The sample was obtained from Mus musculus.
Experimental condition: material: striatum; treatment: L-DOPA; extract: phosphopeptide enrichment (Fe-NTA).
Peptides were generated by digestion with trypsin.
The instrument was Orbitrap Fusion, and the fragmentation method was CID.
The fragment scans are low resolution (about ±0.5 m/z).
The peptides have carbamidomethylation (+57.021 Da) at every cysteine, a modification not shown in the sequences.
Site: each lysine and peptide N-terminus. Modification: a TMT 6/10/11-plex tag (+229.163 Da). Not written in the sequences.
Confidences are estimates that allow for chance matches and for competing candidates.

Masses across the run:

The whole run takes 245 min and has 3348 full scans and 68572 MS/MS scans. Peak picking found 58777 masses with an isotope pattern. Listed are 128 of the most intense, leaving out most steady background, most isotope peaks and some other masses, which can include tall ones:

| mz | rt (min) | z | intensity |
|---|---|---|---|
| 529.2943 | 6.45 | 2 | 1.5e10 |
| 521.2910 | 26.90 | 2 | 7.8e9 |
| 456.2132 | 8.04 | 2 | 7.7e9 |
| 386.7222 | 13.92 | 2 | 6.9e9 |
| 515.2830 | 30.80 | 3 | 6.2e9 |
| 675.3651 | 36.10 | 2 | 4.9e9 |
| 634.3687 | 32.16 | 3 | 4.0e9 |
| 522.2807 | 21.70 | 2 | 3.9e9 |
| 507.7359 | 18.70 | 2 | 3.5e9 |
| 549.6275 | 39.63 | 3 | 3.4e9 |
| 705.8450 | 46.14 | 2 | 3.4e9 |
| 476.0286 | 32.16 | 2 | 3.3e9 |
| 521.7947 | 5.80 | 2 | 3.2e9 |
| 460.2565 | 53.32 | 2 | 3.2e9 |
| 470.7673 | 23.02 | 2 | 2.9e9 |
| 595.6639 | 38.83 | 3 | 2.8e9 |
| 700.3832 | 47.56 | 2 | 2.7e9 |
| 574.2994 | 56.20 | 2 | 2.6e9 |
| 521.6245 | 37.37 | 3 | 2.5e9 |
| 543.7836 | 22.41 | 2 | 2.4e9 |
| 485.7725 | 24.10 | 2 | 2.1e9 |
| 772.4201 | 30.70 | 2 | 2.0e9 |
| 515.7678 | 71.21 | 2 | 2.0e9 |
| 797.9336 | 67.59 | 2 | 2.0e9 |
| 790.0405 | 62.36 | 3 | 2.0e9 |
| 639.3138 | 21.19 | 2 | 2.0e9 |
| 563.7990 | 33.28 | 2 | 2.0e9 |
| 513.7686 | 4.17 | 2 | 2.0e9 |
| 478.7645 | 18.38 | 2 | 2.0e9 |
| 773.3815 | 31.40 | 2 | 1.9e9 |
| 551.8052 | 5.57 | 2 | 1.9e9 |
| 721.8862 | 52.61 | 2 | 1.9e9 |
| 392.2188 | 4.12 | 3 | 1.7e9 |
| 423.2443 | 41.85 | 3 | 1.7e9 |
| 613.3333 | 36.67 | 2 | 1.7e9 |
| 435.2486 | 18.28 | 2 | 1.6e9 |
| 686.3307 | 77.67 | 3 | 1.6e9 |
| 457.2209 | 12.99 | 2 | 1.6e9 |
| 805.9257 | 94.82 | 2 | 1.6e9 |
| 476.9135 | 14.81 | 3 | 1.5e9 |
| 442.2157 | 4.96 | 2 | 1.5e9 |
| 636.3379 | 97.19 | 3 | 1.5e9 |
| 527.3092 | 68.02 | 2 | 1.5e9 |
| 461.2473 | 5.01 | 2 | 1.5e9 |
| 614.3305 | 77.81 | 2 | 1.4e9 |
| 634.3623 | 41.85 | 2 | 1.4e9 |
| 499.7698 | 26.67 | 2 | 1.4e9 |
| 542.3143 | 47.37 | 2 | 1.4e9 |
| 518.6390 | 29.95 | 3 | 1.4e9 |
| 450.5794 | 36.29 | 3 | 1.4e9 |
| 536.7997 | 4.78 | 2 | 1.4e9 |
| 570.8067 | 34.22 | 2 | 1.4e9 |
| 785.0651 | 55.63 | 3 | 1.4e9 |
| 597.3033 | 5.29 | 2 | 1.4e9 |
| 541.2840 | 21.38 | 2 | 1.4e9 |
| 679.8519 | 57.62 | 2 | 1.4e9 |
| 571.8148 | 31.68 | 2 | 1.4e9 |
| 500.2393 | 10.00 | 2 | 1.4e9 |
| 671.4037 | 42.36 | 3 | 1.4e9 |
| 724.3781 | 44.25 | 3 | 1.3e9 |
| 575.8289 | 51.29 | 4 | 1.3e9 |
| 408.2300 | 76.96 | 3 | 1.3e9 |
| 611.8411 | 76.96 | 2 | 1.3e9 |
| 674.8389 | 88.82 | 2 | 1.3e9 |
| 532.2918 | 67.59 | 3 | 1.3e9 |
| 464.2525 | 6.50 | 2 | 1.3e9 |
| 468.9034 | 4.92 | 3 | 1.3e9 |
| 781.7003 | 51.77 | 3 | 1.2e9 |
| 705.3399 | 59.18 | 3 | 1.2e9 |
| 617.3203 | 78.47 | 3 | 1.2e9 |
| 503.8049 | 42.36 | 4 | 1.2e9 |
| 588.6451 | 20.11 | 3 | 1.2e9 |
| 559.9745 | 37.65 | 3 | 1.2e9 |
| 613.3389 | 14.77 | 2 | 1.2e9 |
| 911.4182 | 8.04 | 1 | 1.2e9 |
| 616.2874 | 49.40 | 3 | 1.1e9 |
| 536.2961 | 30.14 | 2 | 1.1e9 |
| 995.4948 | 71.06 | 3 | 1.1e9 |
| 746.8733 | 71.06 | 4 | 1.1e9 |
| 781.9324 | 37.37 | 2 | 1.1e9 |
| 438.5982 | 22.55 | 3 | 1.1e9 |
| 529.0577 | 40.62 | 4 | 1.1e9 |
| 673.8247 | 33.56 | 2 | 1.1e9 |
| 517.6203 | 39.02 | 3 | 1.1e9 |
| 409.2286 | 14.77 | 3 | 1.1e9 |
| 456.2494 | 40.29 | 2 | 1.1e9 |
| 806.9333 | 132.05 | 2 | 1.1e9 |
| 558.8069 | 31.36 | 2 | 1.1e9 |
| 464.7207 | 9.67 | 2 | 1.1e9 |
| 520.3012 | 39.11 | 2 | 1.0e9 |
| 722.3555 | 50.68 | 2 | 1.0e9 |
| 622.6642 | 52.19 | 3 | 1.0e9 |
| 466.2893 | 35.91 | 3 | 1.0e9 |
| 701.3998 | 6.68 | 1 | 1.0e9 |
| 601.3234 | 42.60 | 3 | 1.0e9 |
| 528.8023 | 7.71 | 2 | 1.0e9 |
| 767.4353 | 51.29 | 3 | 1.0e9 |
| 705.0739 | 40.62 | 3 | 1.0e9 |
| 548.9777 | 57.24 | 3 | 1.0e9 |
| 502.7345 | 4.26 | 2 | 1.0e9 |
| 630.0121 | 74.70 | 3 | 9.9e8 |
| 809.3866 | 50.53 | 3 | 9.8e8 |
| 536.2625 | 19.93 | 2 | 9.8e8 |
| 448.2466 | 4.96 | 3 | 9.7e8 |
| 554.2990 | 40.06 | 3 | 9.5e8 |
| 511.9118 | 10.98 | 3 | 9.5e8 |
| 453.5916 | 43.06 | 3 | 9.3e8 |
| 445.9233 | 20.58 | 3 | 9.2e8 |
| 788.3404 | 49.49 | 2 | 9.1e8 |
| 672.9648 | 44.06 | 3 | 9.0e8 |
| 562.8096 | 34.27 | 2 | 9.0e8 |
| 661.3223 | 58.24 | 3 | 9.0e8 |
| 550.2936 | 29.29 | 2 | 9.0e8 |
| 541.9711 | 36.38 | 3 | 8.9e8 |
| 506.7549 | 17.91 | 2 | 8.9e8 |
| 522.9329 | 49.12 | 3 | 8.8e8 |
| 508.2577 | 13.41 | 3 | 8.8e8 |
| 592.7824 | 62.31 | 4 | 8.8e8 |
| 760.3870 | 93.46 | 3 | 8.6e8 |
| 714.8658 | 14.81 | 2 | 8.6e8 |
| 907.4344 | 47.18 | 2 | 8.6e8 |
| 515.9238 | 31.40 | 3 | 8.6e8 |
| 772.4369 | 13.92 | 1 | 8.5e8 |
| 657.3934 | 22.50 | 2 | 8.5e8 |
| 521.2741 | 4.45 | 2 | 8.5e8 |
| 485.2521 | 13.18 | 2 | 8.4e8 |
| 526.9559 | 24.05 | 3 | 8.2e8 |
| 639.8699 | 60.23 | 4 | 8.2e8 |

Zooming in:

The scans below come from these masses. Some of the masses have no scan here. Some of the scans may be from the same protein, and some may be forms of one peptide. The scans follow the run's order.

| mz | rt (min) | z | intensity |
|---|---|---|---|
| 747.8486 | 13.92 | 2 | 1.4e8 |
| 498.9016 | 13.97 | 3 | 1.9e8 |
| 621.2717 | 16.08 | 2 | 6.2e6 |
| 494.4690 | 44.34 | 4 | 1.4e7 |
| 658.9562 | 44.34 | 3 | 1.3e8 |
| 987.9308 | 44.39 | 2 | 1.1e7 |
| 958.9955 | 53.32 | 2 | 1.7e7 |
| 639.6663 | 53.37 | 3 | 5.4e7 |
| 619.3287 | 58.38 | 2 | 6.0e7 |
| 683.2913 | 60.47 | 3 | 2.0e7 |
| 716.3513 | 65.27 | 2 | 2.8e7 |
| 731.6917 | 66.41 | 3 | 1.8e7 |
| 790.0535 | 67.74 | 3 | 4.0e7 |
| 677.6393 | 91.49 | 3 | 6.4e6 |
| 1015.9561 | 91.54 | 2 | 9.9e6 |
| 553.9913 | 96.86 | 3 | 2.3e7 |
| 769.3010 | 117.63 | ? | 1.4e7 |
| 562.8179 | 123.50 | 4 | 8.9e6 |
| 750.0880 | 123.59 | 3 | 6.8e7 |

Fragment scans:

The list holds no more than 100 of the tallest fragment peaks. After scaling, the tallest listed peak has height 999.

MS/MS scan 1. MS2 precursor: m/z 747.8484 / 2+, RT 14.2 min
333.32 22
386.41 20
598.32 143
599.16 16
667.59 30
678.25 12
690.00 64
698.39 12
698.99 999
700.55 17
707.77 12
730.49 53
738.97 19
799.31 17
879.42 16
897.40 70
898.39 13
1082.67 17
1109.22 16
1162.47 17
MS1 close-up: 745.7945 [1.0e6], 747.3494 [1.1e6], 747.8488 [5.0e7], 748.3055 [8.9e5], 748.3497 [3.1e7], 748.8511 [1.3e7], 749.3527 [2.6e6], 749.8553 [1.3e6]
Candidate: RPDS(ph)PGQDASR
Certainty: high, 90%
Labelled peaks:
333.32  y3 +ASR
730.49  y7
897.40  y8 +S(ph)
598.32  b3 +RPD
799.31  y8-H3PO4
667.59  b4-H3PO4
698.99  precursor-H3PO4(2+)
599.16  b3+i
898.39  y8+i

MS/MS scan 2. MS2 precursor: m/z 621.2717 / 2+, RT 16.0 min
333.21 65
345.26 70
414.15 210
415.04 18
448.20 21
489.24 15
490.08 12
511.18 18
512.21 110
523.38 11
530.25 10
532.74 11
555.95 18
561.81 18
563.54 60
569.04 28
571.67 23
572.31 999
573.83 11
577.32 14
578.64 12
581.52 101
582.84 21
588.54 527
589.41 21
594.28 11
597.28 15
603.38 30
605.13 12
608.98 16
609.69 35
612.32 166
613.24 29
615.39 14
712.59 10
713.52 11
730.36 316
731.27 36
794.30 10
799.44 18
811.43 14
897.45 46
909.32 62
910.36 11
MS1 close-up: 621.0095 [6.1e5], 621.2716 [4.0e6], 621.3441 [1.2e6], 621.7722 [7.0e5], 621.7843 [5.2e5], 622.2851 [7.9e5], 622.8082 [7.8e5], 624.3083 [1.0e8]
Relative to scan 1, the neutral mass is about 253.15 Da lighter. Shared peaks include that scan's y3, y7 and y8. Shifted by that mass: scan 1's b3 to 345.26 (b1 here).
Candidate: DS(ph)PGQDASR
Certainty: very high, 99%
Labelled peaks:
333.21  y3 +ASR
448.20  y4 +D
730.36  y7 +PGQ
897.45  y8 +S(ph)
345.26  b1 +D
512.21  b2 +S(ph)
909.32  b6
414.15  b2-H3PO4
811.43  b6-H3PO4
572.31  precursor-H3PO4(2+)
612.32  precursor-H2O(2+)
415.04  b2-H3PO4+i
731.27  y7+i
910.36  b6+i

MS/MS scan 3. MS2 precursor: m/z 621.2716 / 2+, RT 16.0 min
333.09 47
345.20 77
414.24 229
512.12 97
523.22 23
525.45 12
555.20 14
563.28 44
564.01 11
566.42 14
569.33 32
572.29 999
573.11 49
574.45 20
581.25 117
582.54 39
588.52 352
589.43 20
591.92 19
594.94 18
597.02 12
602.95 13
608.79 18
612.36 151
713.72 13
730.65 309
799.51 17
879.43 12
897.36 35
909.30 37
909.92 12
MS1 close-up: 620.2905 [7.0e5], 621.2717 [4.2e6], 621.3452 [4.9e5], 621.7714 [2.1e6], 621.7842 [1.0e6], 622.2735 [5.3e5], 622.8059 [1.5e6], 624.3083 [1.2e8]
Same precursor as scan 2 and at about the same time. Recurring here: that scan's b1, b2, b6, y3, y7 and y8.
Candidate: DS(ph)PGQDASR
Certainty: high, 95%
Labelled peaks:
333.09  y3 +ASR
730.65  y7
897.36  y8 +S(ph)
345.20  b1 +D
512.12  b2 +S(ph)
909.30  b6
414.24  b2-H3PO4
581.25  a3
572.29  precursor-H3PO4(2+)
612.36  precursor-H2O(2+)

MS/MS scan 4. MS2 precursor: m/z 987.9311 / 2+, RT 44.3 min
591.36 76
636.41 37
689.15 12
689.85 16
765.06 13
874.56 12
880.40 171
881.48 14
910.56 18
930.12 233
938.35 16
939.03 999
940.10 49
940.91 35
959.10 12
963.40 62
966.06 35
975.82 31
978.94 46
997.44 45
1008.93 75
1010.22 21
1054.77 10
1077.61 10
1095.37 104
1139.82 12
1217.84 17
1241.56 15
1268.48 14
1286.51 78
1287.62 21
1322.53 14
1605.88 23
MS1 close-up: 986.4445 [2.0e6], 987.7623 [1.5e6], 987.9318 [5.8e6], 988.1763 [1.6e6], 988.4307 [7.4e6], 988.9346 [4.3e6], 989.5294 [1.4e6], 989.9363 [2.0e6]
Candidate: YQDEDGPHDHS(ph)LPR
Certainty: very high, 99%
Labelled peaks:
1095.37  y9
636.41  b3 +YQD
880.40  b5 +ED
1286.51  b9
591.36  y5-H3PO4
997.44  y9-H3PO4
1241.56  y11-H3PO4
1605.88  b12-H3PO4
939.03  precursor-H3PO4(2+)
978.94  precursor-H2O(2+)
881.48  b5+i
1287.62  b9+i

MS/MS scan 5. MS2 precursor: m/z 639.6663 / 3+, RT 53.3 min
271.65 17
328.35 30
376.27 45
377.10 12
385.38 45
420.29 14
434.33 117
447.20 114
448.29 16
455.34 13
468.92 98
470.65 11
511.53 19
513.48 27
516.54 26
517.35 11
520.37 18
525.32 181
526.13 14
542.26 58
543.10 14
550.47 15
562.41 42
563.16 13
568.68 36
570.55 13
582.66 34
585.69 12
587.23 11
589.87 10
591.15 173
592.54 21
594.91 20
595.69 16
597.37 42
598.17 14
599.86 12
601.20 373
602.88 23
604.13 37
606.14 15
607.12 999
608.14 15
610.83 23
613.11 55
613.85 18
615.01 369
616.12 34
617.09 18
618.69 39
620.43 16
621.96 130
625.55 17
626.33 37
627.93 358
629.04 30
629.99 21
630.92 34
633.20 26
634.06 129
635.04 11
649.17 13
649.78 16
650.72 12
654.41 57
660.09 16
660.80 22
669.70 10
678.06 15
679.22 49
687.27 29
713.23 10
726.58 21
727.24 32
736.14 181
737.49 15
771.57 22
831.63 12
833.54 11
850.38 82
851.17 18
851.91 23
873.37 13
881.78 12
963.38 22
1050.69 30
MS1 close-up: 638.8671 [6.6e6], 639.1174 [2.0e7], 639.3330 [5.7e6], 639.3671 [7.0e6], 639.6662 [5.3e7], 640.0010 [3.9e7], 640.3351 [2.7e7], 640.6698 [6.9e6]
Candidate: RS(ph)SLNSINSSDAK
Certainty: low, 55%
Alternatives: RSS(ph)LNSINSSDAK, low, 45%
Too few site-determining ions to place the modification firmly.
Labelled peaks under the best match:
376.27  y1 +K
447.20  y2 +A
562.41  y3 +D
850.38  y6 +NSS
963.38  y7 +I
434.33  b5(2+)
591.15  b8(2+) +SIN
771.57  b12(2+)
328.35  b4-H3PO4(2+)
385.38  b5-H3PO4(2+)
468.92  b6-H2O(2+)
525.32  a2 or b7-H2O(2+)
736.14  b11(2+) or y5
607.12  precursor-H3PO4(3+)
377.10  y1+i
448.29  y2+i

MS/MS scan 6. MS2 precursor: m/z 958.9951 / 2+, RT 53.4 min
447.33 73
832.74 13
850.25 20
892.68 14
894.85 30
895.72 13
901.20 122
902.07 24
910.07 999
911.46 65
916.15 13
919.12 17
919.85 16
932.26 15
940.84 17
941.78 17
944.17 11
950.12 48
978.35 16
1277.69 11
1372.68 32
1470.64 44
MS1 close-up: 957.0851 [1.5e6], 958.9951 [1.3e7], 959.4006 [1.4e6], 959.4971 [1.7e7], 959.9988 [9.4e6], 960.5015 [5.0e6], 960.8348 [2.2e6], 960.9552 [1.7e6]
Candidate: RSS(ph)LNSINSSDAK
Certainty: low, 40%
Alternatives: RS(ph)SLNSINSSDAK, very low, 35%; RSSLNS(ph)INSSDAK, very low, 5%
Too few site-determining ions to place the modification firmly.
Labelled peaks under the best match:
447.33  y2 +AK
1470.64  b11
1372.68  b11-H3PO4
910.07  precursor-H3PO4(2+)
950.12  precursor-H2O(2+)

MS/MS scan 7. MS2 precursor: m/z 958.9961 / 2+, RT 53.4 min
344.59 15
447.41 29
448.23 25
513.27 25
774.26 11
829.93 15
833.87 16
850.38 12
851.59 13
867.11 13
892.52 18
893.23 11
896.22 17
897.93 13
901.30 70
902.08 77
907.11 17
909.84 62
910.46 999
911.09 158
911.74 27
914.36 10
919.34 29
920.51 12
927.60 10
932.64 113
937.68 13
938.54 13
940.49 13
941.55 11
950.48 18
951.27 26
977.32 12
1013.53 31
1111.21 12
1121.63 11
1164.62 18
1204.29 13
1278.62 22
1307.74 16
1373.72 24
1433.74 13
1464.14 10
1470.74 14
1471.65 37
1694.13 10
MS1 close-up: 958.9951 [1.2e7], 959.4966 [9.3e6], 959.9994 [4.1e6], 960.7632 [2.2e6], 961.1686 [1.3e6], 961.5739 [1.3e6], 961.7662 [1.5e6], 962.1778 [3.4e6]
Candidate: RSS(ph)LNSINSSDAK
Certainty: low, 40%
Alternatives: RS(ph)SLNSINSSDAK, low, 40%; RSSLNS(ph)INSSDAK, very low, 5%
Too few site-determining ions to place the modification firmly.
Labelled peaks under the best match:
447.41  y2 +AK
1433.74  y12-H3PO4
910.46  precursor-H3PO4(2+)

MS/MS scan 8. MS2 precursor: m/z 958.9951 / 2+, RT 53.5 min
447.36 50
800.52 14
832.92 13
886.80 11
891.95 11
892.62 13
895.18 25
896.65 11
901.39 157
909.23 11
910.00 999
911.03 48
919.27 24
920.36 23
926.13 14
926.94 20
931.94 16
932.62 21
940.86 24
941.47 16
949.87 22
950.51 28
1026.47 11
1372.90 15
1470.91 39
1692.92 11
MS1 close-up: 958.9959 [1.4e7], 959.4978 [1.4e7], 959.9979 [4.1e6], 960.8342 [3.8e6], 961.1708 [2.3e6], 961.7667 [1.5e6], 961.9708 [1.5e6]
Candidate: RSSLNSINS(ph)SDAK
Certainty: very low, 25%
Alternatives: RSSLNSINSS(ph)DAK, very low, 15%; RSSLNS(ph)INSSDAK, very low, 10%; RSS(ph)LNSINSSDAK, very low, 5%
Too few site-determining ions to place the modification firmly.
Labelled peaks under the best match:
447.36  y2 +AK
1470.91  b11
1372.90  b11-H3PO4
910.00  precursor-H3PO4(2+)
949.87  precursor-H2O(2+)

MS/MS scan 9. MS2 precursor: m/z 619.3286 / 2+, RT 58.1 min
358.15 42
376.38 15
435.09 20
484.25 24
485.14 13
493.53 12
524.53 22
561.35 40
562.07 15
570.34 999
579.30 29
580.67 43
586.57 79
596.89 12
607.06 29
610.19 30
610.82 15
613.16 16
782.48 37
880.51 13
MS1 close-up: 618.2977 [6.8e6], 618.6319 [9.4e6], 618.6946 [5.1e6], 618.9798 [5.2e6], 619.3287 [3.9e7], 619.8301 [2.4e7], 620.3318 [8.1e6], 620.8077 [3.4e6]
Candidate: QPSVT(ph)LQR
Certainty: low, 55%
Alternatives: QPS(ph)VTLQR, very low, 35%
Too few site-determining ions to place the modification firmly.
Labelled peaks under the best match:
358.15  b1 +Q
579.30  y4-H2O
782.48  y7-H3PO4
570.34  precursor-H3PO4(2+)
610.19  precursor-H2O(2+)

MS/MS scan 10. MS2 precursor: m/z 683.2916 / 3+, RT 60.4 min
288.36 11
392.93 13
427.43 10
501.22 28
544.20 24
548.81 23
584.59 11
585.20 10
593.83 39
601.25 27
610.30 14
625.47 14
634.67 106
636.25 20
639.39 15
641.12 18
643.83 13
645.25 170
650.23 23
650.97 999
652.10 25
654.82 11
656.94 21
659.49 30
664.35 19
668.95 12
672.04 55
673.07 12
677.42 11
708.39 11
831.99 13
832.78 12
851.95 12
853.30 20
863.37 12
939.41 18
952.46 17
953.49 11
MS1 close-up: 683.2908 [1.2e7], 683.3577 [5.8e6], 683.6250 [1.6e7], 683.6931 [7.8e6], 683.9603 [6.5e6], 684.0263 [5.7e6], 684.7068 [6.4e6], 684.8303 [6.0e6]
Candidate: EQMMNHSMSSGSGS(ph)LR
Certainty: very low, 30%
Alternatives: EQMMNHSMSSGS(ph)GSLR, very low, 25%; EQMMNHSMSS(ph)GSGSLR, very low, 15%; EQMMNHSMS(ph)SGSGSLR, very low, 10%
Too few site-determining ions to place the modification firmly.
Labelled peaks under the best match:
650.23  y12(2+)
501.22  y5-H3PO4
645.25  y7-H3PO4
650.97  precursor-H3PO4(3+)

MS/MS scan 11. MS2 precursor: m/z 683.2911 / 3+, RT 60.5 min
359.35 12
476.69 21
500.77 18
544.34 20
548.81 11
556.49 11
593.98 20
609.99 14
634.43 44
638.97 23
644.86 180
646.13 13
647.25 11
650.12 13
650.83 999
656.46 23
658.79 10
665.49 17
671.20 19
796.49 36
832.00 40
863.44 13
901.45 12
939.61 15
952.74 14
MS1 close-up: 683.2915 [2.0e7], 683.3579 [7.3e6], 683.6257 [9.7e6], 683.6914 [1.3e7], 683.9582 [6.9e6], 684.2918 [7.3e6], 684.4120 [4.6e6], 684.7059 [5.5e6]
Candidate: EQMMNHSMSSGSGS(ph)LR
Certainty: low, 45%
Alternatives: EQMMNHSMSSGS(ph)GSLR, very low, 30%; EQMMNHSMSS(ph)GSGSLR, very low, 10%; EQMMNHSMS(ph)SGSGSLR, very low, 10%
Too few site-determining ions to place the modification firmly.
Labelled peaks under the best match:
656.46  y6
796.49  y15-H3PO4(2+)
832.00  b14-H3PO4(2+)
650.83  precursor-H3PO4(3+)

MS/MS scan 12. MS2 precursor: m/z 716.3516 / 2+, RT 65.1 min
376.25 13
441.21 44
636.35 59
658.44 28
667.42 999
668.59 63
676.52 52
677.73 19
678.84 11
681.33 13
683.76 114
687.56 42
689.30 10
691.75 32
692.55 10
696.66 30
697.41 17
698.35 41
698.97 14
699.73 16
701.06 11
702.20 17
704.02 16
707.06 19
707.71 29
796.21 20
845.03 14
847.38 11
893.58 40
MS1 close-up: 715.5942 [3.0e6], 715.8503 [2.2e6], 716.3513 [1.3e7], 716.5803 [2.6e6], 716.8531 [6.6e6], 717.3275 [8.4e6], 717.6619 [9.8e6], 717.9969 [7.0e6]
Candidate: AAS(ph)AADMEK
Certainty: very high, 99%
Labelled peaks:
636.35  y3 +MEK
893.58  y6 +AAD
681.33  b5
796.21  b6 +D
441.21  b3-H3PO4
698.35  b6-H3PO4
667.42  precursor-H3PO4(2+)

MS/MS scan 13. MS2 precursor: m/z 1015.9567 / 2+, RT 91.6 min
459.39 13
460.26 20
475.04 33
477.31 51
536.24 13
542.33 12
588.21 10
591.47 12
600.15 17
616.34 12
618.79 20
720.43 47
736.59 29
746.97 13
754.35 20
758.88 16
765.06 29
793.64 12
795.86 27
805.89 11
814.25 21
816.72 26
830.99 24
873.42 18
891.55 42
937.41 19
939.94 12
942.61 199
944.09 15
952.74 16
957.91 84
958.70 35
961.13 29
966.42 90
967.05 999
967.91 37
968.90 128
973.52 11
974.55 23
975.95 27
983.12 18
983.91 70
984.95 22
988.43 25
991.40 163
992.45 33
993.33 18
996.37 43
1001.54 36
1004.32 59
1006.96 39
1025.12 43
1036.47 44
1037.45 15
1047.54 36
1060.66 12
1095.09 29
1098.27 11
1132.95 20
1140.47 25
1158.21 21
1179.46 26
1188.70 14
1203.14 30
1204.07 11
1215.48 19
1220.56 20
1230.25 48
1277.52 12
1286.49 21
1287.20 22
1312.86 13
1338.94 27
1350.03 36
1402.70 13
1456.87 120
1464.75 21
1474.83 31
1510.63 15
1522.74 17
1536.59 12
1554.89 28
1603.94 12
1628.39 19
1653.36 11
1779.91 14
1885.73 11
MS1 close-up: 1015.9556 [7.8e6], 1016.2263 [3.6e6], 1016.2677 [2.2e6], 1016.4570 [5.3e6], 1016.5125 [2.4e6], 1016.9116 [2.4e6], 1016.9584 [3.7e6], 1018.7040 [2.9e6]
Candidate: ICLEAGS(ph)PTGSGDQSSR
Certainty: very high, 98%
Labelled peaks:
477.31  y4
991.40  y10
1286.49  y13 +AGS(ph)
765.06  y15(2+) +LE
1554.89  b13
974.55  y10-NH3
795.86  y16-H3PO4(2+)
942.61  b7-H3PO4
1456.87  b13-H3PO4
967.05  precursor-H3PO4(2+)
1006.96  precursor-H2O(2+)
992.45  y10+i

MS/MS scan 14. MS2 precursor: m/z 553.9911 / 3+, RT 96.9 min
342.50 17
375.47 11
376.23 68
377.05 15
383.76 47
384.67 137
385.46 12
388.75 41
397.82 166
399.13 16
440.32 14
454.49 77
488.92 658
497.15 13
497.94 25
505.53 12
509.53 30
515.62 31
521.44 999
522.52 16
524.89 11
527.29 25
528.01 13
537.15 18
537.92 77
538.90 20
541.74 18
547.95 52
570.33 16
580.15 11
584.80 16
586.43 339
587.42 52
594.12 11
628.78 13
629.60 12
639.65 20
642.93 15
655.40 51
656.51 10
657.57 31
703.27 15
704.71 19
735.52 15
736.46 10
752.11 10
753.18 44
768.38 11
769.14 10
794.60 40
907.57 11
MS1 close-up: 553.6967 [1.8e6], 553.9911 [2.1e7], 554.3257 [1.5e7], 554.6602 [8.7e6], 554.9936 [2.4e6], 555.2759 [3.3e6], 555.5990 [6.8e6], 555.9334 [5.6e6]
Candidate: VLQSHIS(ph)PLK
Certainty: very high, 99%
Labelled peaks:
376.23  y1 +K
586.43  y3 +PL
794.60  b5
397.82  b5(2+)
454.49  b6(2+) +I
655.40  y4-H3PO4
384.67  y5-H3PO4(2+)
388.75  b5-H2O(2+)
488.92  b7-H3PO4(2+)
521.44  precursor-H3PO4(3+)
377.05  y1+i
587.42  y3+i
656.51  y4-H3PO4+i

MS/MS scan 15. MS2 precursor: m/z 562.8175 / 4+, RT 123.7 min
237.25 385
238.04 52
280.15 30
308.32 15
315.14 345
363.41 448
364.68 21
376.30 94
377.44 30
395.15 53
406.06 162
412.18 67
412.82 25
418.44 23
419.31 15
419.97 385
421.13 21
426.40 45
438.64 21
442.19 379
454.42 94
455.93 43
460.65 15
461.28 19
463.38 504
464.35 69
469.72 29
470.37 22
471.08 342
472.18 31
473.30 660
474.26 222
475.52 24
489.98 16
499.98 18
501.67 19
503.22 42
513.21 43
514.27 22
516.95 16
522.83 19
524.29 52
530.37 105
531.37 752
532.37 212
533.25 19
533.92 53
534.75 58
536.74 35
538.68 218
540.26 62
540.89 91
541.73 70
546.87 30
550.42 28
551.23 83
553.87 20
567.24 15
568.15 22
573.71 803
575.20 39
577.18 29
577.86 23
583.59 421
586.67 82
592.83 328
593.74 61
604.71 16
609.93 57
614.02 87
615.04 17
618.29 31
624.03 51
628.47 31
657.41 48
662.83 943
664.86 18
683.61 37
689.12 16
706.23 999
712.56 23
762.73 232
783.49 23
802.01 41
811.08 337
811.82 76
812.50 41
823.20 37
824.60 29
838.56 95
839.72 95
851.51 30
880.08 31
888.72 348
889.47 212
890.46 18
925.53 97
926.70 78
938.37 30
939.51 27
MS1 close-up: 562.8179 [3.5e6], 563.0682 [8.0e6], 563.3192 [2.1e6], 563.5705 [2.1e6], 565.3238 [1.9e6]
Candidate: TSLPPISPGRYS(ph)PIPK
Certainty: moderate, 65%
Alternatives: TSLPPISPGRY(ph)SPIPK, very low, 35%
Too few site-determining ions to place the modification firmly.
Labelled peaks under the best match:
376.30  y1 +K
473.30  y2 +P
237.25  y2(2+)
683.61  y4 +PI
614.02  y8(2+)
662.83  y9(2+) +P
442.19  y9(3+)
706.23  y10(2+) +S
471.08  y10(3+)
762.73  y11(2+) +I
811.08  y12(2+) +P
573.71  y13(3+) +P
531.37  b3 +TSL
628.47  b4 +P
838.56  b6 +PI
925.53  b7 +S
888.72  b14(2+)
538.68  precursor-H3PO4(4+)
377.44  y1+i
474.26  y2+i
532.37  b3+i

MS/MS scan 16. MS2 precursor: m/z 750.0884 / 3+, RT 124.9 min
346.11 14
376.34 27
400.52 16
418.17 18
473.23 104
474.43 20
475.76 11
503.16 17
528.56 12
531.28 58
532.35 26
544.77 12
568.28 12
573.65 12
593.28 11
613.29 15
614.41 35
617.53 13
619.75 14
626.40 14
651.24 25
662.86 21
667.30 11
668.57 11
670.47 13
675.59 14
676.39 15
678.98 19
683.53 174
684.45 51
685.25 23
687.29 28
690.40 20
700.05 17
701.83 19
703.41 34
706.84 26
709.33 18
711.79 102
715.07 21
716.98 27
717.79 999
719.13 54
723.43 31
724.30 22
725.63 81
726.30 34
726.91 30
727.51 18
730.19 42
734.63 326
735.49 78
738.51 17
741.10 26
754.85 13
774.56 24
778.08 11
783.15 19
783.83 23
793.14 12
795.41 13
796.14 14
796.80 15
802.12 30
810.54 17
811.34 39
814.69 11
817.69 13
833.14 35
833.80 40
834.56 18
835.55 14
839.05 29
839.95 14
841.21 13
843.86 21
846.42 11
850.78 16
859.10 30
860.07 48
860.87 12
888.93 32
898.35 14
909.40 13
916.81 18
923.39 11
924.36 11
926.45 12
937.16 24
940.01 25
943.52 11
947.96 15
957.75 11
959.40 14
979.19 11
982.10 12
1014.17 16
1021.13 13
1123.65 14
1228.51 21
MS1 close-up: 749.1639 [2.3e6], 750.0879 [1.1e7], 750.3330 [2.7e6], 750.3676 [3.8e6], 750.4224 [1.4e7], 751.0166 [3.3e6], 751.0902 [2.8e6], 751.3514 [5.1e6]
Candidate: TSLPPISPGRYS(ph)PIPK
Certainty: high, 90%
Alternatives: TSLPPIS(ph)PGRYSPIPK, very low, 5%
Too few site-determining ions to place the modification firmly.
Labelled peaks under the best match:
376.34  y1 +K
473.23  y2 +P
683.53  y4 +PI
725.63  b5
937.16  b15(2+)
734.63  b12-H3PO4(2+)
717.79  precursor-H3PO4(3+)
474.43  y2+i
684.45  y4+i

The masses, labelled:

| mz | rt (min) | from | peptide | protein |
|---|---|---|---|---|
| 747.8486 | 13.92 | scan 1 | RPDS(ph)PGQDASR | Amer2 |
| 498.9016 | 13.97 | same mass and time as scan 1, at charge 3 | RPDS(ph)PGQDASR | Amer2 |
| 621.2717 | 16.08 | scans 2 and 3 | DS(ph)PGQDASR | Amer2 |
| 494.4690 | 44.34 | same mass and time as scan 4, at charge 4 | YQDEDGPHDHS(ph)LPR | Dlg2 |
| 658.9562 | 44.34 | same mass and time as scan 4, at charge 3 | YQDEDGPHDHS(ph)LPR | Dlg2 |
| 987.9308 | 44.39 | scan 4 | YQDEDGPHDHS(ph)LPR | Dlg2 |
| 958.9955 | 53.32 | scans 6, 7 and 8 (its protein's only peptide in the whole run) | RSS(ph)LNSINSSDAK (site uncertain) | Pde1c (rests on one peptide) |
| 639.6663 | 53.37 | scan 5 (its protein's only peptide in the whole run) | RS(ph)SLNSINSSDAK (site uncertain) | Pde1c (rests on one peptide) |
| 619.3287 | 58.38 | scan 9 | QPSVT(ph)LQR (site uncertain) | Dlg2 |
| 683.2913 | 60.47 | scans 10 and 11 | EQMMNHSMSSGSGS(ph)LR (site uncertain) | Dlg2 |
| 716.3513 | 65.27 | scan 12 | AAS(ph)AADMEK | Begain |
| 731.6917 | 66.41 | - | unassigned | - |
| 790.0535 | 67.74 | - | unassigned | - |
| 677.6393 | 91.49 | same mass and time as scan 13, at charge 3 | ICLEAGS(ph)PTGSGDQSSR | Amer2 |
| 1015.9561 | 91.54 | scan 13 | ICLEAGS(ph)PTGSGDQSSR | Amer2 |
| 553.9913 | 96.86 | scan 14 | VLQSHIS(ph)PLK | Dlg2 |
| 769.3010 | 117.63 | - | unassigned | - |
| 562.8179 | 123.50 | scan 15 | TSLPPISPGRYS(ph)PIPK (site uncertain) | Dlg2 |
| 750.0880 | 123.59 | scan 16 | TSLPPISPGRYS(ph)PIPK (site uncertain) | Dlg2 |

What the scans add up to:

- Scans 1, 2, 3 and 13: 3 peptides of APC membrane recruitment protein 2 (Amer2, Q8CCJ4). These scans cover residues 241-251 and 274-290 of its 672 residues.
- Scans 4, 9, 11, 14, 15 and 16: 5 peptides of Disks large homolog 2 (Dlg2, Q91XM9). These scans cover residues 18-31, 59-68, 317-332, 404-411 and 517-532 of its 852 residues. Scan 10 may belong here too.